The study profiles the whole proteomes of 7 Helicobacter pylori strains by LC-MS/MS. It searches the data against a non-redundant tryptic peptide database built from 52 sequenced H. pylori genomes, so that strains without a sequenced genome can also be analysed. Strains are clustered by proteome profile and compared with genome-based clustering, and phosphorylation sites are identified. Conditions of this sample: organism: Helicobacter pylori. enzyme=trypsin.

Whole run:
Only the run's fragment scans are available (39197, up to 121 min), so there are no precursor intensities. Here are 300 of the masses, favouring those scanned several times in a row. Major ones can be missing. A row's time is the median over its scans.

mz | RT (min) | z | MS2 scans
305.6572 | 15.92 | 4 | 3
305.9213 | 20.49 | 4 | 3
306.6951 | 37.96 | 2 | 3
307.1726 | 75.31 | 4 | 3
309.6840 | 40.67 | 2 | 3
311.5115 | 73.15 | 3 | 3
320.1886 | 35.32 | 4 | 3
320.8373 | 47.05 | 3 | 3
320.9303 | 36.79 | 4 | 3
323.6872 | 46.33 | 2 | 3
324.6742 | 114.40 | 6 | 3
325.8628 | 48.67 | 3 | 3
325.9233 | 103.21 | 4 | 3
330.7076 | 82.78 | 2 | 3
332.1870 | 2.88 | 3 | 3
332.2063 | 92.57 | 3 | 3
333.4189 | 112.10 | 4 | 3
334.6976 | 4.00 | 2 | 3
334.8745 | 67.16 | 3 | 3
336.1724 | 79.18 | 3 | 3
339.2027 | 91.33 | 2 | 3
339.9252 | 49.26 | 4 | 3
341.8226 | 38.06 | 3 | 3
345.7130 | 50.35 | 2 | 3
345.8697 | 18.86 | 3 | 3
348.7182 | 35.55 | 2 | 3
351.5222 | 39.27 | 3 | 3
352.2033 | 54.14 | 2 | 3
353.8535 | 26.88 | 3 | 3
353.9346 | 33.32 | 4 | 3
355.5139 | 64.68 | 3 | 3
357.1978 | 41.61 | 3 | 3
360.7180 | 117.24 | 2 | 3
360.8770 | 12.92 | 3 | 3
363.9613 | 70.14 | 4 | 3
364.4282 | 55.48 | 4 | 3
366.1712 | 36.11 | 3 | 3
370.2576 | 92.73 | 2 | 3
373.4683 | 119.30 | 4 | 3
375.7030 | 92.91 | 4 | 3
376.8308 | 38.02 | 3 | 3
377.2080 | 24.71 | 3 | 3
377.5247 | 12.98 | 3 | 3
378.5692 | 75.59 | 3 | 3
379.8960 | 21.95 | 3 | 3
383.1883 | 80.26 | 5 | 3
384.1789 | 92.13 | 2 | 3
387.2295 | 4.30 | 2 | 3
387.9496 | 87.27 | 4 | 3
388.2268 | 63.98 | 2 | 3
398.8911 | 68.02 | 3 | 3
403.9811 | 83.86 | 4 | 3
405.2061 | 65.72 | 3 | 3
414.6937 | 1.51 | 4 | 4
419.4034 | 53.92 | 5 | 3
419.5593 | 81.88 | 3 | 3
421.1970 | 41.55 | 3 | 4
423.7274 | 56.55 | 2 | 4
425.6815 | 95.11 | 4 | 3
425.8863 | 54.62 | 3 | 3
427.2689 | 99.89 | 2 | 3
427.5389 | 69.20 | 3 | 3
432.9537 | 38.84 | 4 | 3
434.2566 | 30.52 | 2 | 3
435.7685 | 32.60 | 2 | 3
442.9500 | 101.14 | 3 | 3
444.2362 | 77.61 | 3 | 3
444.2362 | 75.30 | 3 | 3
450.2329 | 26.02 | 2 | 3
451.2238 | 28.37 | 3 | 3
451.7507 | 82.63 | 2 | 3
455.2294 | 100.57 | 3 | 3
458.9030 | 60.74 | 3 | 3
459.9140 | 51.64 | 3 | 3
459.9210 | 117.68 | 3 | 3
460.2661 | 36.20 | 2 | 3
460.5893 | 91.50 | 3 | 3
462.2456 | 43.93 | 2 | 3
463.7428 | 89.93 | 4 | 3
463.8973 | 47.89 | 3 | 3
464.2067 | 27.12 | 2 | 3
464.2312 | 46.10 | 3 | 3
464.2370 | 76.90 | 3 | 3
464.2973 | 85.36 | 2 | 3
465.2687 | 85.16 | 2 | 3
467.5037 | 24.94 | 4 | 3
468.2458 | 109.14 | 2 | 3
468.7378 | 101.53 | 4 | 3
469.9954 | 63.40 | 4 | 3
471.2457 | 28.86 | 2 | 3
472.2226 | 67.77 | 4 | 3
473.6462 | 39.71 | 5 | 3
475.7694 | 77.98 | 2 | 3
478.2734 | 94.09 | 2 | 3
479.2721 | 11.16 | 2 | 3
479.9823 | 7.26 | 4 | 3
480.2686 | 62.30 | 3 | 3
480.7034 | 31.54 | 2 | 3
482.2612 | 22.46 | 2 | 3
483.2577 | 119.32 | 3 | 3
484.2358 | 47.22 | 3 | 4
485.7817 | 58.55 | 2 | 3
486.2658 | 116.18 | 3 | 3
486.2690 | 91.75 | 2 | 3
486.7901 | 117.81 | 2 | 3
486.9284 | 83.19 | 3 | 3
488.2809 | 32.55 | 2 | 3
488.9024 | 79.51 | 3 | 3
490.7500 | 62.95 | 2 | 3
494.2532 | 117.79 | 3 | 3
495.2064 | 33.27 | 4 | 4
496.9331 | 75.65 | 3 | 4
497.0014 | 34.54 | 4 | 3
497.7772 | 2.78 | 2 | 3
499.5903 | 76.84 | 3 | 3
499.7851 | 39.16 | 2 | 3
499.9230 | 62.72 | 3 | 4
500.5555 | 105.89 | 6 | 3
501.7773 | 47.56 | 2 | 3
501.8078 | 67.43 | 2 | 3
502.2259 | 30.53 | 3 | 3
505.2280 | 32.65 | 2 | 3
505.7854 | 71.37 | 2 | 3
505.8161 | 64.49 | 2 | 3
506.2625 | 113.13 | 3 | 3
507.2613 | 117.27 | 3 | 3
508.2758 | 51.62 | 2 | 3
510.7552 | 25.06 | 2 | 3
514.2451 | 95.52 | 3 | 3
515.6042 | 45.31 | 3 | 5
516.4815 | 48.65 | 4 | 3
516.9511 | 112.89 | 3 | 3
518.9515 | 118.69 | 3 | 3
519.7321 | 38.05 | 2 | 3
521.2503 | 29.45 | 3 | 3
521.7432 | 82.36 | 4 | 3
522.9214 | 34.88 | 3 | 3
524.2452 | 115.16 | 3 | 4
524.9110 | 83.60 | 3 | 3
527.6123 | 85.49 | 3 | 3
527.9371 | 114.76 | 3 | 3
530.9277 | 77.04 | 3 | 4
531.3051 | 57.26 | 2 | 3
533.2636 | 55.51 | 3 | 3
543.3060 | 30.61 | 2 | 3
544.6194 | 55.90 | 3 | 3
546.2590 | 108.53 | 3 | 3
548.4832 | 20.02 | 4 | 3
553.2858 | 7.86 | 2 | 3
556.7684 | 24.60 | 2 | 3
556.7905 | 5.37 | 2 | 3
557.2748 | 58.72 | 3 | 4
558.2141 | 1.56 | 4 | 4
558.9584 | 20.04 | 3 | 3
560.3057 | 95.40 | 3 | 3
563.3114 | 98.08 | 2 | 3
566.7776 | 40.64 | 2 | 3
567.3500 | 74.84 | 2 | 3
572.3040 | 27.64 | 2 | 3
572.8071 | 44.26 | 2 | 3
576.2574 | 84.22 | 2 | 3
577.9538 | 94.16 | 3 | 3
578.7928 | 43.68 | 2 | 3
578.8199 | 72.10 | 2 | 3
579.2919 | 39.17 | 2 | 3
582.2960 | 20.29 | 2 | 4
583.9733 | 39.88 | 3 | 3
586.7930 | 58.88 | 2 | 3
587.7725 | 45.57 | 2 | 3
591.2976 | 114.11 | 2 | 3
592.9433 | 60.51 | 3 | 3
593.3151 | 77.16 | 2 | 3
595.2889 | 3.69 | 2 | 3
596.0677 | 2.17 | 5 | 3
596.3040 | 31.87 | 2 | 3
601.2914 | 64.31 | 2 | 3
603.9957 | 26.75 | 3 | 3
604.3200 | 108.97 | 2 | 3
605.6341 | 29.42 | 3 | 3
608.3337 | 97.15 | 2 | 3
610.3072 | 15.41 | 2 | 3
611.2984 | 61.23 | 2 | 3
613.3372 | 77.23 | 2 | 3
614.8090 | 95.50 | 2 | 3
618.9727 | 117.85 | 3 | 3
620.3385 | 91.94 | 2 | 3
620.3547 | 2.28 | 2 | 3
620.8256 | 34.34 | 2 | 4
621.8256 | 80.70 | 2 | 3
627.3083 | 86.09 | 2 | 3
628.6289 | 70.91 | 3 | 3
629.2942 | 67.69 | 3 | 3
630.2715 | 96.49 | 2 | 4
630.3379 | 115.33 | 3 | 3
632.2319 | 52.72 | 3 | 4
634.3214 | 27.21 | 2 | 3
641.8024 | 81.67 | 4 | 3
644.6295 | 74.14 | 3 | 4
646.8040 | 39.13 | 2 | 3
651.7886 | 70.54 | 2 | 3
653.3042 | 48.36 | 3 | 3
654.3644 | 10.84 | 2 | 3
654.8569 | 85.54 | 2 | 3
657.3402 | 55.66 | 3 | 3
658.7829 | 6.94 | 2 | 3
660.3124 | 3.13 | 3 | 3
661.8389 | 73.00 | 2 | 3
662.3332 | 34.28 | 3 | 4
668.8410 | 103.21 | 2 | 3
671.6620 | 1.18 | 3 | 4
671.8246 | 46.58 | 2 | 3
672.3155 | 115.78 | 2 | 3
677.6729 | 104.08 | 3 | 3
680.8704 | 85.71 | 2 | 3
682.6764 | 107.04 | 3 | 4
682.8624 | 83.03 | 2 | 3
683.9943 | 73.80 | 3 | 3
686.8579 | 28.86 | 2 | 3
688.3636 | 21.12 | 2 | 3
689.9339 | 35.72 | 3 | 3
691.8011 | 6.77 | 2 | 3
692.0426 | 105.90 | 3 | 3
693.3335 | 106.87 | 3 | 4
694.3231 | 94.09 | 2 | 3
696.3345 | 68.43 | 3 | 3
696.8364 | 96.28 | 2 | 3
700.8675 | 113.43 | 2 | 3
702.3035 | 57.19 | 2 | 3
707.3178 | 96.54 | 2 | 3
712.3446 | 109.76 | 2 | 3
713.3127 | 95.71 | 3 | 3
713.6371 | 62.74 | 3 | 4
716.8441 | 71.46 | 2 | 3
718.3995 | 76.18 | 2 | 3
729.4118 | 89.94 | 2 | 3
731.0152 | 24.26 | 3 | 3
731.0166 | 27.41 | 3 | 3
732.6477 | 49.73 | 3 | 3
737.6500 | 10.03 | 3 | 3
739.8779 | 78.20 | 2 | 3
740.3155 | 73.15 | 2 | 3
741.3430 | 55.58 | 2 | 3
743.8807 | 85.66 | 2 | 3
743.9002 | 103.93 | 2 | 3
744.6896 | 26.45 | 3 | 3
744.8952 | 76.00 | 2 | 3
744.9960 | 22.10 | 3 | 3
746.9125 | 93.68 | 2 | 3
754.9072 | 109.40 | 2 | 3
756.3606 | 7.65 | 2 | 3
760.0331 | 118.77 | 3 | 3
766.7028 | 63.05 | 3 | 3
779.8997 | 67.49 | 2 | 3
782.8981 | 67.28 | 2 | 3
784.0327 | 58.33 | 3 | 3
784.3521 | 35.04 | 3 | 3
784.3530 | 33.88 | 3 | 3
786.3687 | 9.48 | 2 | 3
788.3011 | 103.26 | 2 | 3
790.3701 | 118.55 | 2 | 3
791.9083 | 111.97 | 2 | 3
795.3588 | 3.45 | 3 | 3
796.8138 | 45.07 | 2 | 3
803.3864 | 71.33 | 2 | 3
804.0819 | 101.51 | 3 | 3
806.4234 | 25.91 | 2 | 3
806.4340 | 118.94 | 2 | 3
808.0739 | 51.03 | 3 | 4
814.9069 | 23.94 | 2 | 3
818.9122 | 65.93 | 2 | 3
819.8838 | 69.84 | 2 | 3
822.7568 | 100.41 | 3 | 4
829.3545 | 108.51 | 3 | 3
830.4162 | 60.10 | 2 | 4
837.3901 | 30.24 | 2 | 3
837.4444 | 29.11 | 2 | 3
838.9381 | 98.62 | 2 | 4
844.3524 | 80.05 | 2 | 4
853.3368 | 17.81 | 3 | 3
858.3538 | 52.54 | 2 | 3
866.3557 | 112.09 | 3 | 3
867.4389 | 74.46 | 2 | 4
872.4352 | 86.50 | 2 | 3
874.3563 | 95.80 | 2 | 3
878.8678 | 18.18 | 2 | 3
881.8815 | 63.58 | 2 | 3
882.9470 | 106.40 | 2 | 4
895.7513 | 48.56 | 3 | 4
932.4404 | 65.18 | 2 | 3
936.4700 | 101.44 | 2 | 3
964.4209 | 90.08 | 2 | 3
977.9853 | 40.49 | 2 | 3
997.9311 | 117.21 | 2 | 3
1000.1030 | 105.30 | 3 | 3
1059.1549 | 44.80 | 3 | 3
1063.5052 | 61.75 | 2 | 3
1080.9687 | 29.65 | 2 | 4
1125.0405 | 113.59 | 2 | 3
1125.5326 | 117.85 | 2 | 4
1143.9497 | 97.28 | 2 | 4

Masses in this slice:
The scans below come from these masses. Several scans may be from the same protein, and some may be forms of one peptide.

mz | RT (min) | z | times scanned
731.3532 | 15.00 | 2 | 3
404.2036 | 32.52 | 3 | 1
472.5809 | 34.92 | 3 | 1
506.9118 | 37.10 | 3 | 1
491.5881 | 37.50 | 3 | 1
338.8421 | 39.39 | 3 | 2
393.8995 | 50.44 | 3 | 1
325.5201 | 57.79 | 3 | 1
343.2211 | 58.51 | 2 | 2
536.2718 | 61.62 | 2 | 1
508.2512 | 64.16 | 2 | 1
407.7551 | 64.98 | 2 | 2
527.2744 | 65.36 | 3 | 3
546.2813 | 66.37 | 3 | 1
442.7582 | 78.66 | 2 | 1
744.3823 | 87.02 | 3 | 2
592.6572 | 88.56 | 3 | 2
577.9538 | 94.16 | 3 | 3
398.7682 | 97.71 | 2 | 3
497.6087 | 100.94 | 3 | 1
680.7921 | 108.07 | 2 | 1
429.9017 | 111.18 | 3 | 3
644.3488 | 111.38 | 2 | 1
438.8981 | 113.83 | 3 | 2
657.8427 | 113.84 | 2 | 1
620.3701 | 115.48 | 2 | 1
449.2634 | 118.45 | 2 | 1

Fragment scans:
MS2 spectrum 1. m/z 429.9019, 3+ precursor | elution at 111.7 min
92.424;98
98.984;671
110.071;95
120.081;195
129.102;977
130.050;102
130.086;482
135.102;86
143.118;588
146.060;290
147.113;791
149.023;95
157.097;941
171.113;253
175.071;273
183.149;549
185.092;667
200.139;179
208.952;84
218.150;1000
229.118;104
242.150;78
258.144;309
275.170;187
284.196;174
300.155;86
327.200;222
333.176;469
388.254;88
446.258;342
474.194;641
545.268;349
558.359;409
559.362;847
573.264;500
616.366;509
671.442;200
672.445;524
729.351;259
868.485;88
Interpretation: DSDRVVGIIDAK, high
Source protein: Septum site-determining protein MinD (minD, O25098)
Interpreted peaks: y2 218.150 | y1-H2O 129.102 | y1 147.113 | b4 474.194 | y6 616.366 | b5 573.264 | y1-NH3 130.086 | y3 333.176 | a5 545.268 | y4 446.258 | a2 175.071 | b7 729.351 | y2-H2O 200.139 | internal GII 284.196 | internal IDA 300.155

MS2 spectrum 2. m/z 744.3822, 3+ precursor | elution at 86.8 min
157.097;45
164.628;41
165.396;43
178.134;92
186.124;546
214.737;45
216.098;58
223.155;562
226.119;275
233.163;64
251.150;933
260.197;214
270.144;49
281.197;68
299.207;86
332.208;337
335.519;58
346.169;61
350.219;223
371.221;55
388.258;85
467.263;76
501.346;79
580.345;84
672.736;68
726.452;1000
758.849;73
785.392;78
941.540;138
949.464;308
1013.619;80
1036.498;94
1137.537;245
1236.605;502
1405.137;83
Interpretation: GKIEGYHTSTSESQPQLQLK, fairly high
Source protein: Acriflavin resistance protein (BB406_04130, A0AAE5U7J2)
Interpreted peaks: y6 726.452 | b2 186.124 | y2 260.197 | y8 941.540 | b3 299.207 | y3 388.258 | internal PQLQL 580.345 | y4 501.346 | b7 785.392 | b5-H2O 467.263 | b3-H2O 281.197

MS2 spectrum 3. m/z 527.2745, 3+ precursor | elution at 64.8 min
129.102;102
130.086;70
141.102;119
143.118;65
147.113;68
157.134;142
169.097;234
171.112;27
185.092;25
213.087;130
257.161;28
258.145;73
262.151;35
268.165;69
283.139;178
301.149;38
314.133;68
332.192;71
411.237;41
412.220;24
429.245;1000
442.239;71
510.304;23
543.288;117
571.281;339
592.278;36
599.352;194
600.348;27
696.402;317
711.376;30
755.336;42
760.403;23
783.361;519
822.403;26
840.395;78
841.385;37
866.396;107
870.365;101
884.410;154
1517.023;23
Interpretation: GLRDEPDTPAVPGQK, high
Source protein: Nitrogen fixation protein NifU (F7218_00595, A0A7K1NYC8)
Interpreted peaks: y4 429.245 | b7 783.361 | b5 571.281 | y7 696.402 | internal PA 169.097 | y6 599.352 | internal PGQ 283.139 | b8 884.410 | internal PD 213.087 | internal PA-CO 141.102 | a5 543.288 | b8-H2O 866.396 | y1-H2O 129.102 | y2-NH3 258.145 | b4 442.239 | y3 332.192 | y1-NH3 130.086 | internal PAV 268.165 | y1 147.113 | internal PDT 314.133 | a2 143.118 | y4-H2O 411.237 | y2-H2O 257.161 | b2 171.112 | internal PD-CO 185.092 | y4-NH3 412.220

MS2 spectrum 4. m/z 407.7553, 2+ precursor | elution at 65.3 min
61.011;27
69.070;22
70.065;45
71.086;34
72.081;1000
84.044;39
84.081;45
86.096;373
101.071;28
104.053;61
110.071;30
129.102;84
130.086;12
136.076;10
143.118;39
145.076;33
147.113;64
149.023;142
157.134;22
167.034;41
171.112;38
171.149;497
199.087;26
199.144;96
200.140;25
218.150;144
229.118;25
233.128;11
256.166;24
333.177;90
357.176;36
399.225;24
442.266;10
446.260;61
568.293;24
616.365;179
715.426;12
Relative to scan 1, this peptide measures about 473.19 Da lighter. The peaks in common include that scan's y1, y2, y3, y4 and y6. Shifted by that mass: that scan's b7 to 256.166 (b3 here).
Interpretation: VVGIIDAK, high
Source protein: Septum site-determining protein MinD (minD, O25098)
Interpreted peaks: imm(V) 72.081 | a2 171.149 | imm(L/I) 86.096 | y6 616.365 | y2 218.150 | b2 199.144 | y3 333.177 | y1-H2O 129.102 | y1 147.113 | y4 446.260 | imm(K-NH3) 84.081 | internal GI-CO 143.118 | internal GI 171.112 | y2-H2O 200.140 | internal ID 229.118 | internal GIID 399.225 | b3 256.166 | y1-NH3 130.086

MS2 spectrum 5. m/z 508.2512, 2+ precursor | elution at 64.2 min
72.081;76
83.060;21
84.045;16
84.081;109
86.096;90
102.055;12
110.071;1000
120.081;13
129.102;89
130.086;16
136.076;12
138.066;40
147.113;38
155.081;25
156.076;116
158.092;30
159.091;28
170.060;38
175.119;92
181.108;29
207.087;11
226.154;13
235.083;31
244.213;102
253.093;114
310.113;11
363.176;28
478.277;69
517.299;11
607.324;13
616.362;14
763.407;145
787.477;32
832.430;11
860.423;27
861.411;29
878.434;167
Interpretation: HN(deam)GVEFGVR, high
Source protein: Hop family outer membrane protein HopE (hopE, A0A0L0Q522)
Interpreted peaks: imm(H) 110.071 | y8 878.434 | y7 763.407 | b2 253.093 | y1 175.119 | imm(V) 72.081 | y4 478.277 | b2-H2O 235.083 | y1-NH3 158.092 | y8-NH3 861.411 | y8-H2O 860.423 | imm(E-H2O) 84.045 | imm(F) 120.081 | y5 607.324 | imm(E) 102.055 | b3 310.113

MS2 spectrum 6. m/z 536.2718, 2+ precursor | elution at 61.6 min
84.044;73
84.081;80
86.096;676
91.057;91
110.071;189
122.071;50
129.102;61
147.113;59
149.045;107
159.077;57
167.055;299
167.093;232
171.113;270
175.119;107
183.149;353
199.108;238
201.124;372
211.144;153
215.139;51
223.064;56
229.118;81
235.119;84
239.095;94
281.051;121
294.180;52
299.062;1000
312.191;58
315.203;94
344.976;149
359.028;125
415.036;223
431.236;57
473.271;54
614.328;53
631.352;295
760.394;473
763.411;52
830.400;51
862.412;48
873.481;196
Interpretation: (cam)-HNGVEFGVR, very low or H(cam)NGVEFGVR, very low
The site of the modification is ambiguous.
Source protein: Hop family outer membrane protein HopE (hopE, A0A0L0Q522), if the peptide is right
Interpreted peaks, assuming the first: a1 167.093 | imm(H) 110.071 | y1 175.119 | imm(E-H2O) 84.044 | y7 763.411

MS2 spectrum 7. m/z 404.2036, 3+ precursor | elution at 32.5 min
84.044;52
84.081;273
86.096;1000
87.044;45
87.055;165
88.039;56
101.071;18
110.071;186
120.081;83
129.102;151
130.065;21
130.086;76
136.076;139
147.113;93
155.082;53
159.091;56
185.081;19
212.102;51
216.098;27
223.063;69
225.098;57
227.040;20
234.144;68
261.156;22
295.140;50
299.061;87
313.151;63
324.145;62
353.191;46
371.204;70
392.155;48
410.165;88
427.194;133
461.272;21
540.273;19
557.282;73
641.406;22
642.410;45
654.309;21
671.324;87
Interpretation: PGGTNINWHSK, high
Source protein: Hop family outer membrane protein HopE (hopE, A0A0L0Q522)
Interpreted peaks: imm(L/I) 86.096 | imm(K-NH3) 84.081 | imm(H) 110.071 | imm(N) 87.055 | y1-H2O 129.102 | b5 427.194 | y1 147.113 | b5-NH3 410.165 | y5 671.324 | y1-NH3 130.086 | y4 557.282 | y3 371.204 | y2 234.144 | b4 313.151 | internal WH 324.145 | internal HS 225.098 | imm(W) 159.091 | b2 155.082 | b3 212.102 | b4-H2O 295.140 | y3-H2O 353.191 | internal TN 216.098 | b6 540.273

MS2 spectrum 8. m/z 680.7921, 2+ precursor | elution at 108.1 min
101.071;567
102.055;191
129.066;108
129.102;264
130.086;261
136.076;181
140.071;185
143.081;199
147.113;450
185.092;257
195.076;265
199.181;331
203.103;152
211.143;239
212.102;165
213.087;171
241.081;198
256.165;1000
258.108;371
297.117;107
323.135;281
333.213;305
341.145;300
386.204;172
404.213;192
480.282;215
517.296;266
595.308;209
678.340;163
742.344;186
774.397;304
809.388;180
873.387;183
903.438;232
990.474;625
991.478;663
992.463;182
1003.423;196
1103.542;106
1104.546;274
Interpretation: ETQEMM(ox)DFSVK, fairly high
Source protein: Zinc-dependent alcohol dehydrogenase (adhC2, A0A377ITW0)
Interpreted peaks: imm(Q) 101.071 | y1 147.113 | y3 333.213 | b3-H2O 341.145 | y1-H2O 129.102 | y1-NH3 130.086 | y4 480.282 | y5 595.308 | a1 102.055 | y6 742.344 | y7 873.387 | y7-CH4SO 809.388 | b2-H2O 213.087 | a2 203.103

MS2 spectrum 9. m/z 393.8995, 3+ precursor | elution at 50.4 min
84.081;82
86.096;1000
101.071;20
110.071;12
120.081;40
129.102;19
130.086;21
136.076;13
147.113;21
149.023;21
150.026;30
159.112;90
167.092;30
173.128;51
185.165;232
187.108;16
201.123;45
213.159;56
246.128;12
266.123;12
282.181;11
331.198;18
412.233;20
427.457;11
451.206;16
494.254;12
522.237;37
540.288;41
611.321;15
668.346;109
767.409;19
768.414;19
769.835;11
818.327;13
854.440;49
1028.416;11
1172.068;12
Interpretation: IVISVGAGAH(cam)AK, medium
Source protein: Large ribosomal subunit protein uL5 (rplE, P56033), if the peptide is right
Interpreted peaks: imm(L/I) 86.096 | a2 185.165 | y7 668.346 | internal SV-CO 159.112 | imm(K-NH3) 84.081 | b2 213.159 | y9 854.440 | y2-NH3 201.123 | y5 540.288 | y1 147.113 | y1-NH3 130.086 | y3 412.233 | y1-H2O 129.102 | y8 767.409 | internal SV 187.108 | y6 611.321 | internal AH(cam) 266.123 | imm(H) 110.071

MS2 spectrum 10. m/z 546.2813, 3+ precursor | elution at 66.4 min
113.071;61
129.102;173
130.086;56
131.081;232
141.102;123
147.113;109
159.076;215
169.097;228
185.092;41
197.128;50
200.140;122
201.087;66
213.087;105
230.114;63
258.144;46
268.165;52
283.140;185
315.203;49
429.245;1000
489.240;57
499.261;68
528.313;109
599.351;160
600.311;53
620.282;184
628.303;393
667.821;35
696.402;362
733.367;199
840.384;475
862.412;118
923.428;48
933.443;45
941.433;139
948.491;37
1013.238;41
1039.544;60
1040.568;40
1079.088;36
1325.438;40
Against scan 3, this peptide measures about 57.02 Da heavier. Recurring here: that scan's y1, y4, y6 and y7. Moved by the same mass: scan 3's b4 to 499.261, b5 to 628.303, b7 to 840.384, b8 to 941.433.
Interpretation: (cam)-GLRDEPDTPAVPGQK, low or GLRD(cam)EPDTPAVPGQK, very low
The site of the modification is ambiguous.
Source protein: Nitrogen fixation protein NifU (F7218_00595, A0A7K1NYC8), if the peptide is right
Interpreted peaks, assuming the first: y4 429.245 | b7 840.384 | b5 628.303 | y7 696.402 | internal PA 169.097 | internal PGQ 283.140 | y1-H2O 129.102 | y6 599.351 | b8 941.433 | internal PA-CO 141.102 | a2 200.140 | y1 147.113 | y5 528.313 | internal PD 213.087 | b4 499.261 | y1-NH3 130.086 | a5 600.311 | internal PAV 268.165 | internal VP 197.128 | b8-H2O 923.428 | y2-NH3 258.144 | internal PD-CO 185.092

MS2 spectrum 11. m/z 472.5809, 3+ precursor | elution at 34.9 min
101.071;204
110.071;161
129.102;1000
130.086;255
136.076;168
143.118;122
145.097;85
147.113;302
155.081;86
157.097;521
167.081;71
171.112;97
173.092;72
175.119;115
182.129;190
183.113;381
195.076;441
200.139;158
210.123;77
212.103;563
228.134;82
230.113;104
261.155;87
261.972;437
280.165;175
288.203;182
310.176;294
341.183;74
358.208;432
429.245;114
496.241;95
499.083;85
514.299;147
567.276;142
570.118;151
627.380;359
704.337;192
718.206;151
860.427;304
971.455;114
Interpretation: VGVATQGVHAGEYK, high
Source protein: Endopeptidase IV (B0X69_07455, A0A4Y4WRM8)
Interpreted peaks: a2 129.102 | internal TQ-H2O 212.103 | b2 157.097 | y8 860.427 | y1 147.113 | y2 310.176 | y1-NH3 130.086 | imm(Q) 101.071 | y6 704.337 | imm(Y) 136.076 | imm(H) 110.071 | y5 567.276 | internal VA-CO 143.118 | y9-NH3 971.455 | internal TQ 230.113 | internal VA 171.112 | y4 496.241 | internal AT-H2O 155.081 | internal AT-CO 145.097 | internal GVA 228.134 | internal AT 173.092

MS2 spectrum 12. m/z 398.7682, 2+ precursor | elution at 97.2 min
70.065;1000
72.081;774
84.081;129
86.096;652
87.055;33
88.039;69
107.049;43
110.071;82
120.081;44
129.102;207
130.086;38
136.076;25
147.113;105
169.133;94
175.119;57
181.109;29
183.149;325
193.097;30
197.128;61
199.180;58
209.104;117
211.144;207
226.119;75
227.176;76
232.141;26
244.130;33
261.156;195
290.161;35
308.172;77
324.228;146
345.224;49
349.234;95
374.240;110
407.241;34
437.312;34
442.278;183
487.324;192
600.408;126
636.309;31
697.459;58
Interpretation: VPLLINK, high
Source protein: Hop family outer membrane protein HopE (hopE, A0A0L0Q522)
Interpreted peaks: imm(P) 70.065 | imm(V) 72.081 | imm(L/I) 86.096 | internal PL-CO 183.149 | y1-H2O 129.102 | internal PL 211.144 | y2 261.156 | y4 487.324 | internal PLL 324.228 | imm(K-NH3) 84.081 | y5 600.408 | y3 374.240 | y1 147.113 | y6++ 349.234 | a2 169.133 | internal LL 227.176 | b2 197.128 | internal LL-CO 199.180 | y6 697.459 | y1-NH3 130.086 | internal PLLI 437.312 | y2-NH3 244.130 | imm(N) 87.055
Further peaks fit a co-eluting peptide: HAVVNDLPLGR [z=3] - y1 175.119 | b2 209.104 | y2 232.141 | b3 308.172 | y3 345.224 | b4 407.241 | y4 442.278 | b6 636.309

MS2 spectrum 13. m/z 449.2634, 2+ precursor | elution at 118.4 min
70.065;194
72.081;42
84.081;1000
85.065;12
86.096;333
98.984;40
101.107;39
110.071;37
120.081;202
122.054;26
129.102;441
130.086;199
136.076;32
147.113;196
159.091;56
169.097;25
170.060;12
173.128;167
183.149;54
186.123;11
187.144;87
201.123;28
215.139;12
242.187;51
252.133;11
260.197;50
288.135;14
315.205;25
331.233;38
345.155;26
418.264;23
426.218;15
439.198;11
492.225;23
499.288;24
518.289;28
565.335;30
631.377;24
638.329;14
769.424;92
Interpretation: KGFFSALK, high
Source protein: a variant or close relative of Septum site-determining protein MinD (minD, O25098)
Interpreted peaks: imm(K-NH3) 84.081 | y1-H2O 129.102 | imm(L/I) 86.096 | imm(F) 120.081 | y1-NH3 130.086 | y1 147.113 | y7 769.424 | y2-H2O 242.187 | y2 260.197 | a1 101.107 | y3 331.233 | y5 565.335 | y4-NH3++ 201.123 | b2-NH3 169.097 | y4 418.264 | b6 638.329 | b2 186.123 | internal GFFS 439.198

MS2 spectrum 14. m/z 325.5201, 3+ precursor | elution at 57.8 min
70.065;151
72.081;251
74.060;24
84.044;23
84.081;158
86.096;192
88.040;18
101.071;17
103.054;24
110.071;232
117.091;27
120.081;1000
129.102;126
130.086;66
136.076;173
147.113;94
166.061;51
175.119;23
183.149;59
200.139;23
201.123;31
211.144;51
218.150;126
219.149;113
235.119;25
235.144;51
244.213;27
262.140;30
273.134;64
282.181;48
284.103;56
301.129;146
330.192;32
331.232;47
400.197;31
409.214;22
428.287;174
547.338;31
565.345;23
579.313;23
Interpretation: FVYHPLAK, high
Source protein: Ribosomal RNA small subunit methyltransferase E (AA973_04795, A0A1A9H9J4)
Interpreted peaks: imm(F) 120.081 | imm(V) 72.081 | imm(H) 110.071 | imm(L/I) 86.096 | y4 428.287 | imm(Y) 136.076 | imm(K-NH3) 84.081 | imm(P) 70.065 | internal YH 301.129 | y2 218.150 | y1-H2O 129.102 | a2 219.149 | y1 147.113 | y1-NH3 130.086 | internal YH-CO 273.134 | internal PL-CO 183.149 | internal PL 211.144 | internal PLA 282.181 | y3 331.232 | y2-NH3 201.123 | internal VYH 400.197 | internal HP 235.119 | y1++ 74.060 | y2-H2O 200.139 | y5 565.345

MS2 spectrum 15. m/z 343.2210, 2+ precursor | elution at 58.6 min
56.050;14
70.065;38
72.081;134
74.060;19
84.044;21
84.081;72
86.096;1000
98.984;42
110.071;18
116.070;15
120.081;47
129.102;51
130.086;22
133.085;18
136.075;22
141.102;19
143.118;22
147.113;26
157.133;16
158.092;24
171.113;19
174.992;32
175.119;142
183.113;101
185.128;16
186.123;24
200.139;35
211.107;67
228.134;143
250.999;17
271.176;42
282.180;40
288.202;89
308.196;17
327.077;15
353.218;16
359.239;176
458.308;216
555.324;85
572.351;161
Interpretation: GIGGILR, low
Source protein: Putative (jhp_0587, Q9ZLJ2), if the peptide is right
Interpreted peaks: imm(L/I) 86.096 | y4 458.308 | b3 228.134 | y1 175.119 | y2 288.202 | y2-NH3 271.176 | a3 200.139 | y1-NH3 158.092 | a2 143.118 | b2 171.113

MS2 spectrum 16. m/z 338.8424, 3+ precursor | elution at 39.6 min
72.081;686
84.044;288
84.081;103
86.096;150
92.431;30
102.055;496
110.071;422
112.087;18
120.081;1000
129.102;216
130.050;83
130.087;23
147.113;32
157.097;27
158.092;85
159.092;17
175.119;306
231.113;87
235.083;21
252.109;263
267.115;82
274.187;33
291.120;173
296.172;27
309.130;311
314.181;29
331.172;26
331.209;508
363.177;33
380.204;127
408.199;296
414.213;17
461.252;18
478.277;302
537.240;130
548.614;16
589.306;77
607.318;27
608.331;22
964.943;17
Compared with scan 5, the neutral mass is about 0.98 Da lighter. Recurring here: scan 5's y1, y4 and y5. Shifted by that mass: that scan's b2 to 252.109, b3 to 309.130.
Interpretation: HNGVEFGVR, high
Source protein: Hop family outer membrane protein HopE (hopE, A0A0L0Q522)
Interpreted peaks: imm(F) 120.081 | imm(V) 72.081 | y3 331.209 | imm(E) 102.055 | imm(H) 110.071 | b3 309.130 | y1 175.119 | y4 478.277 | b4 408.199 | imm(E-H2O) 84.044 | b2 252.109 | internal GV-CO 129.102 | b3-H2O 291.120 | b5 537.240 | a4 380.204 | y1-NH3 158.092 | y5-H2O 589.306 | y2 274.187 | y3-NH3 314.181 | y5 607.318 | internal GV 157.097 | b2-NH3 235.083 | imm(R-NH3) 112.087 | y4-NH3 461.252

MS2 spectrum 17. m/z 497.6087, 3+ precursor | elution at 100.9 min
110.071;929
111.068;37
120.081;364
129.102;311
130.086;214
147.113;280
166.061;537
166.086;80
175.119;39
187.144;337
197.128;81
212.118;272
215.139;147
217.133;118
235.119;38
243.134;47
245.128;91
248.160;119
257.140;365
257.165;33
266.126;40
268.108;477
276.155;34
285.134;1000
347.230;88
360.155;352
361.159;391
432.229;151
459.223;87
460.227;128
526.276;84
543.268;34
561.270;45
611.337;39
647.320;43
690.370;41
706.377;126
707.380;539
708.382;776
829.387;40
Interpretation: HQLFLEPQTIHK, fairly high
Source protein: tRNA uridine 5-carboxymethylaminomethyl modification enzyme MnmG (mnmG, A0A7K1NYV0)
Interpreted peaks: imm(H) 110.071 | imm(F) 120.081 | y1-H2O 129.102 | y1 147.113 | y1-NH3 130.086 | y6-NH3 706.377 | b4 526.276 | b2 266.126

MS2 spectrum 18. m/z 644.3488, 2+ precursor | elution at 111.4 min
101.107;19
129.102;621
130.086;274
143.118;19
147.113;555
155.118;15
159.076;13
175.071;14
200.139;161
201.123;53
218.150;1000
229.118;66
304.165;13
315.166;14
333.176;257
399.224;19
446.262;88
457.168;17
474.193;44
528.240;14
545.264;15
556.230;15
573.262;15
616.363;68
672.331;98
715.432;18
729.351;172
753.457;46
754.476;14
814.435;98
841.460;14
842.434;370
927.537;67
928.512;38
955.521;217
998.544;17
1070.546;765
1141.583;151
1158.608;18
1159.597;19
The same neutral mass as scan 1, at another charge and at about the same time. Recurring here: scan 1's b4, b5, b7, y1, y2, y3, y4 and y6.
Interpretation: DSDRVVGIIDAK, high
Source protein: Septum site-determining protein MinD (minD, O25098)
Interpreted peaks: y2 218.150 | b10 1070.546 | y1-H2O 129.102 | y1 147.113 | b8 842.434 | y1-NH3 130.086 | y3 333.176 | b9 955.521 | b7 729.351 | y2-H2O 200.139 | b11 1141.583 | a8 814.435 | b6 672.331 | y4 446.262 | y6 616.363 | internal ID 229.118 | y2-NH3 201.123 | b4 474.193 | imm(K) 101.107 | internal GIID 399.224 | y7 715.432 | b4-NH3 457.168 | a5 545.264 | b5-NH3 556.230 | b5 573.262 | y3-H2O 315.166 | a2 175.071

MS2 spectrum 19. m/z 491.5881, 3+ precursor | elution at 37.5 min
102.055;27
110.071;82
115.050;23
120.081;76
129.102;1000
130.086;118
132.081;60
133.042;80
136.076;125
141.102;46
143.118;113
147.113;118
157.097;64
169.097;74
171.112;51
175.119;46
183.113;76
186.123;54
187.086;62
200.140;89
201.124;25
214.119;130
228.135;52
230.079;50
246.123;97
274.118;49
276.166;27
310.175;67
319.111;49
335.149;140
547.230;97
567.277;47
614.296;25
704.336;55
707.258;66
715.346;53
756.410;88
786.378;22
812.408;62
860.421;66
Compared with scan 11, this peptide measures about 57.02 Da heavier. Shared peaks include scan 11's y1, y2, y5, y6 and y8. Shifted by that mass: that scan's b2 to 214.119.
Interpretation: (cam)-VGVATQGVHAGEYK, fairly high
Source protein: Endopeptidase IV (B0X69_07455, A0A4Y4WRM8)
Interpreted peaks: a1 129.102 | b2 214.119 | imm(Y) 136.076 | y1 147.113 | y1-NH3 130.086 | internal VA-CO 143.118 | imm(H) 110.071 | y2 310.175 | y8 860.421 | b1 157.097 | y6 704.336 | a2 186.123 | internal GVA 228.135 | internal VA 171.112 | y5 567.277 | imm(E) 102.055 | y7-NH3 786.378

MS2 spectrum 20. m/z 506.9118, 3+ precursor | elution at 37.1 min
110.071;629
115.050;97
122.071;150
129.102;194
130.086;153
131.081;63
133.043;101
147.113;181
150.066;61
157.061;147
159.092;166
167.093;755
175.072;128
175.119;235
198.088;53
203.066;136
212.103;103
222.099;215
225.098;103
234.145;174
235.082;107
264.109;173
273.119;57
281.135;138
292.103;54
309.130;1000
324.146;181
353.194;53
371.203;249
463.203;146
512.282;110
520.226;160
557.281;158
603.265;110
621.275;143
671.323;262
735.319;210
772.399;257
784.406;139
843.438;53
Against scan 7, the neutral mass is about 308.12 Da heavier. Shared peaks include scan 7's y1, y2, y3, y4 and y5. Shifted by that mass: scan 7's b2 to 463.203 (b4 here), b3 to 520.226 (b5 here), b4 to 621.275 (b6 here), b5 to 735.319 (b7 here).
Interpretation: (cam)-HNPGGTNINWHSK, low or H(cam)NPGGTNINWHSK, very low
The site of the modification is ambiguous.
Source protein: Hop family outer membrane protein HopE (hopE, A0A0L0Q522), if the peptide is right
Interpreted peaks, assuming the first: b2 309.130 | a1 167.093 | imm(H) 110.071 | y5 671.323 | y3 371.203 | b7 735.319 | y1-H2O 129.102 | internal WH 324.146 | y1 147.113 | y2 234.145 | imm(W) 159.092 | b5 520.226 | y4 557.281 | y1-NH3 130.086 | b4 463.203 | b6 621.275 | y6 784.406 | a2 281.135 | b6-H2O 603.265 | internal HS 225.098 | internal NP 212.103 | internal GG 115.050 | internal GTN 273.119 | b2-NH3 292.103 | y3-H2O 353.194

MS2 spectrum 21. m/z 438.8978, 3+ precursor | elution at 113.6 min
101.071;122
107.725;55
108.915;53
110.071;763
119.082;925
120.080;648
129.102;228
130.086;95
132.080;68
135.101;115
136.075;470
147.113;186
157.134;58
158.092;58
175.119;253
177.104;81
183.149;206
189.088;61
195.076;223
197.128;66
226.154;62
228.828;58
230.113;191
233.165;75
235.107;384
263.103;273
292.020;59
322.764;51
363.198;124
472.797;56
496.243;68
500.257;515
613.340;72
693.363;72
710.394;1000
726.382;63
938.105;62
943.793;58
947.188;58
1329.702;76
Interpretation: TQDFIPIHTSR, high
Source protein: Protein hydE (F7218_07505, A0A7K1P1W0)
Interpreted peaks: y6 710.394 | imm(H) 110.071 | imm(F) 120.080 | y4 500.257 | internal DF-CO 235.107 | internal DF 263.103 | y1 175.119 | b2 230.113 | y3 363.198 | imm(Q) 101.071 | y6-NH3 693.363 | y5 613.340 | internal TS 189.088 | y1-NH3 158.092

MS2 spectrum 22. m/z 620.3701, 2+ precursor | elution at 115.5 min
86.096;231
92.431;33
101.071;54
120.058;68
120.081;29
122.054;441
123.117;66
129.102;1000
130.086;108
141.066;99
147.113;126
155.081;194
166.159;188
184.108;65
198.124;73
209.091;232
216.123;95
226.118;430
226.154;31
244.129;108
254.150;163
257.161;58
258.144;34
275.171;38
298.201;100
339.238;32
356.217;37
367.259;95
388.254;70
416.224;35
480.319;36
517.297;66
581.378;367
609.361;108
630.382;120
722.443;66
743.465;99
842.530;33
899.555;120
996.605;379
Interpretation: DKPGVILEIQK, high
Source protein: Acriflavin resistance protein (BB406_04130, A0AAE5U7J2)
Interpreted peaks: y1-H2O 129.102 | b2-H2O 226.118 | y9 996.605 | imm(L/I) 86.096 | internal PGV 254.150 | y1 147.113 | y5 630.382 | y8 899.555 | b2 244.129 | internal PGVILE 609.361 | y1-NH3 130.086 | y6 743.465 | y3 388.254 | y4 517.297 | y2-H2O 257.161 | imm(Q) 101.071 | y2 275.171 | internal ILE 356.217 | internal PGVIL 480.319 | y2-NH3 258.144 | y7 842.530

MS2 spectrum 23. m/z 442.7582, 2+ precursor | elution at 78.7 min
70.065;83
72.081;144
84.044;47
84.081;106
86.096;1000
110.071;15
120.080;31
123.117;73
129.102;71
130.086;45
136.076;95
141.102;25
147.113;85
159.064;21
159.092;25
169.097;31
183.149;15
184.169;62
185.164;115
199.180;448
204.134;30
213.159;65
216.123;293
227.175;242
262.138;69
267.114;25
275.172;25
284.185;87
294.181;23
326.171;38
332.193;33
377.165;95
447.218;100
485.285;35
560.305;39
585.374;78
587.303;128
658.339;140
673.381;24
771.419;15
Interpretation: LLAPIDDK, high
Source protein: Acriflavin resistance protein (BB406_04130, A0AAE5U7J2)
Interpreted peaks: imm(L/I) 86.096 | a2 199.180 | b2 227.175 | y6 658.339 | y5 587.303 | imm(K-NH3) 84.081 | y3 377.165 | y1 147.113 | imm(P) 70.065 | y1-H2O 129.102 | y2 262.138 | y1-NH3 130.086 | internal PID 326.171 | internal AP 169.097 | internal AP-CO 141.102 | y7 771.419

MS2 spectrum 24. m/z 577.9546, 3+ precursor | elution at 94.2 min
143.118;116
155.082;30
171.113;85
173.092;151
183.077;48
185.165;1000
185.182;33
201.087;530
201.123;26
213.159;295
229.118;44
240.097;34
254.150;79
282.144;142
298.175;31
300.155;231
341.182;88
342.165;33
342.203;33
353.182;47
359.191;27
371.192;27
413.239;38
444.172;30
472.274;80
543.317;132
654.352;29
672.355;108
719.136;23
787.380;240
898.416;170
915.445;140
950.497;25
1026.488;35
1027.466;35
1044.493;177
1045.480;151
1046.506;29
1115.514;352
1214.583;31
Interpretation: none found

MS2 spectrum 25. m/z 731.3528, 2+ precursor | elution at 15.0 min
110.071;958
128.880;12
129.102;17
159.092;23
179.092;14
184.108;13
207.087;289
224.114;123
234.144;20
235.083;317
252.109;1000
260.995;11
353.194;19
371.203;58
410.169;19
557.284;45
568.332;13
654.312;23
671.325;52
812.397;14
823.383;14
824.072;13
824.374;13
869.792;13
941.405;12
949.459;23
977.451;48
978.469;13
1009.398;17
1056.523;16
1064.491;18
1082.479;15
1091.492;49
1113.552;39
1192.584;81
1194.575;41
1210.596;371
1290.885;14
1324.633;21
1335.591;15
Against scan 7, the neutral mass is about 251.10 Da heavier. The peaks in common include that scan's y2, y3, y4 and y5.
Interpretation: HNPGGTNINWHSK, high
Source protein: Hop family outer membrane protein HopE (hopE, A0A0L0Q522)
Interpreted peaks: b2 252.109 | imm(H) 110.071 | y11 1210.596 | b2-NH3 235.083 | a2 224.114 | y11-H2O 1192.584 | y3 371.203 | y5 671.325 | b10 1091.492 | y4 557.284 | y10 1113.552 | imm(W) 159.092 | y12 1324.633 | y2 234.144 | y3-H2O 353.194 | y1-H2O 129.102 | y9 1056.523

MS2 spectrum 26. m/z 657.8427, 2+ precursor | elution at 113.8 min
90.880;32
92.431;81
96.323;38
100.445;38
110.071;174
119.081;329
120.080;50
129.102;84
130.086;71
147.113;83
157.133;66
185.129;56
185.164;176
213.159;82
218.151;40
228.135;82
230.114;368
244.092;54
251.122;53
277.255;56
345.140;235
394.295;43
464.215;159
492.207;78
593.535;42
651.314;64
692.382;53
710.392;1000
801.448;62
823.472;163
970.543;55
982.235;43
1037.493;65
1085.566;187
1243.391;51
Interpretation: TQDFIPIHTSR, fairly high
Source protein: Protein hydE (F7218_07505, A0A7K1P1W0)
Interpreted peaks: y6 710.392 | b2 230.114 | b3 345.140 | y9 1085.566 | imm(H) 110.071 | y7 823.472 | a4 464.215 | b4 492.207 | y8 970.543 | internal QD 244.092 | y6-H2O 692.382 | imm(F) 120.080

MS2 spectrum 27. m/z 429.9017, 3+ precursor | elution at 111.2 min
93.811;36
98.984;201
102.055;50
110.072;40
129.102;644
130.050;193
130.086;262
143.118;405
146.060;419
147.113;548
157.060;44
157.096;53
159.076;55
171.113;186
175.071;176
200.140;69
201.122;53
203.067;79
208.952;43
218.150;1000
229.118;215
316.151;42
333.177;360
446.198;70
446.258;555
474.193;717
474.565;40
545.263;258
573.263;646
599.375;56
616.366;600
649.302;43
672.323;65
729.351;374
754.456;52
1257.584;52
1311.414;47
Same neutral mass as scan 18, in a different charge state and at about the same time. The peaks in common include that scan's b4, b5, b7, y1, y2, y3, y4 and y6.
Interpretation: DSDRVVGIIDAK, high
Source protein: Septum site-determining protein MinD (minD, O25098)
Interpreted peaks: y2 218.150 | b4 474.193 | b5 573.263 | y1-H2O 129.102 | y6 616.366 | y4 446.258 | y1 147.113 | internal GI-CO 143.118 | b7 729.351 | y3 333.177 | y1-NH3 130.086 | a5 545.263 | internal ID 229.118 | internal GI 171.113 | a2 175.071 | b2 203.067 | a4 446.198 | y2-H2O 200.140 | internal VG 157.096 | y2-NH3 201.122 | y3-NH3 316.151

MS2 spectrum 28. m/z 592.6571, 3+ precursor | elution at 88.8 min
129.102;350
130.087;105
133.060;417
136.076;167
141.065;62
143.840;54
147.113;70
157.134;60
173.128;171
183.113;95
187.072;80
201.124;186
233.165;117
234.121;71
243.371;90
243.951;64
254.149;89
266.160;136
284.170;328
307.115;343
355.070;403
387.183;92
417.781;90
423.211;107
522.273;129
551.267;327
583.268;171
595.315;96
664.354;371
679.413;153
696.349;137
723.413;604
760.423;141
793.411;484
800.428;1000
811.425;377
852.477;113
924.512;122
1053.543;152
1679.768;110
Relative to scan 17, this peptide measures about 285.15 Da heavier. Shared peaks include scan 17's y1. Moved by the same mass: scan 17's b2 to 551.267 (b4 here), b4 to 811.425 (b6 here).
Interpretation: ERHQLFLEPQTIHK, high
Source protein: tRNA uridine 5-carboxymethylaminomethyl modification enzyme MnmG (mnmG, A0A7K1NYV0)
Interpreted peaks: y6 723.413 | b6-H2O 793.411 | b6 811.425 | b5 664.354 | y1-H2O 129.102 | y2 284.170 | b4 551.267 | b8 1053.543 | y2-H2O 266.160 | b7 924.512 | b3 423.211 | y1-NH3 130.087 | y1 147.113

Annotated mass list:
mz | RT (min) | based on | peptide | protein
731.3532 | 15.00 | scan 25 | HNPGGTNINWHSK | hopE
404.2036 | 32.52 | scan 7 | PGGTNINWHSK | hopE
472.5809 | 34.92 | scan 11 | VGVATQGVHAGEYK | Endopeptidase IV (A0A4Y4WRM8)
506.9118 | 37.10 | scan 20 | (cam)-HNPGGTNINWHSK (uncertain) | hopE, if the peptide is right
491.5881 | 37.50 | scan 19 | (cam)-VGVATQGVHAGEYK | Endopeptidase IV (A0A4Y4WRM8)
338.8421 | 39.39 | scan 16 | HNGVEFGVR | hopE
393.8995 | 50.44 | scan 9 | IVISVGAGAH(cam)AK (uncertain) | rplE, if the peptide is right
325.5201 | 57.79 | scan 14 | FVYHPLAK | Ribosomal RNA small subunit methyltransferase E (A0A1A9H9J4)
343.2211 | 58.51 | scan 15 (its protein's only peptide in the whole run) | GIGGILR (only a guess) | Putative (Q9ZLJ2), if the peptide is right (rests on one peptide)
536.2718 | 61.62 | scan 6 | (cam)-HNGVEFGVR (only a guess) | hopE, if the peptide is right
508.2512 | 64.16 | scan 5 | HN(deam)GVEFGVR | hopE
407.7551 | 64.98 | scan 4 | VVGIIDAK | minD
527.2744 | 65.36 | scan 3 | GLRDEPDTPAVPGQK | Nitrogen fixation protein NifU (A0A7K1NYC8)
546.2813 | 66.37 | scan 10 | (cam)-GLRDEPDTPAVPGQK (uncertain) | Nitrogen fixation protein NifU (A0A7K1NYC8), if the peptide is right
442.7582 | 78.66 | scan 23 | LLAPIDDK | Acriflavin resistance protein (A0AAE5U7J2)
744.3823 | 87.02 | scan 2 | GKIEGYHTSTSESQPQLQLK | Acriflavin resistance protein (A0AAE5U7J2)
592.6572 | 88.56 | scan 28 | ERHQLFLEPQTIHK | mnmG
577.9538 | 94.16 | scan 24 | not assigned | -
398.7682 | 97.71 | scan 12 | VPLLINK | hopE
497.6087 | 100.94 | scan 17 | HQLFLEPQTIHK | mnmG
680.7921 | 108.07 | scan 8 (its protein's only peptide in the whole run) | ETQEMM(ox)DFSVK | adhC2 (rests on one peptide)
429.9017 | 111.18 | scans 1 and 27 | DSDRVVGIIDAK | minD
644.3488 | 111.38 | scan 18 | DSDRVVGIIDAK | minD
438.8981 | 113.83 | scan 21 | TQDFIPIHTSR | Protein hydE (A0A7K1P1W0)
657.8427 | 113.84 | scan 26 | TQDFIPIHTSR | Protein hydE (A0A7K1P1W0)
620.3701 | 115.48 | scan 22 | DKPGVILEIQK | Acriflavin resistance protein (A0AAE5U7J2)
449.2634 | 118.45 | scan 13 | KGFFSALK | a variant or close relative of minD

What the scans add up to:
- Scans 1, 4, 13, 18 and 27: 3 peptides of Septum site-determining protein MinD (minD, O25098) or of its close relatives.
- Scans 2, 22 and 23: 3 peptides of Acriflavin resistance protein (BB406_04130, A0AAE5U7J2). These scans cover residues 269-279, 689-708 and 1007-1014 of its 1026 residues.
- Scans 5, 7, 12, 16 and 25: 4 peptides of Hop family outer membrane protein HopE (hopE, A0A0L0Q522). These scans cover residues 67-79 and 229-244 of its 273 residues. Scans 6 and 20 may belong here too.
- Scans 17 and 28: 2 peptides of tRNA uridine 5-carboxymethylaminomethyl modification enzyme MnmG (mnmG, A0A7K1NYV0). These scans cover residues 288-301 of its 621 residues.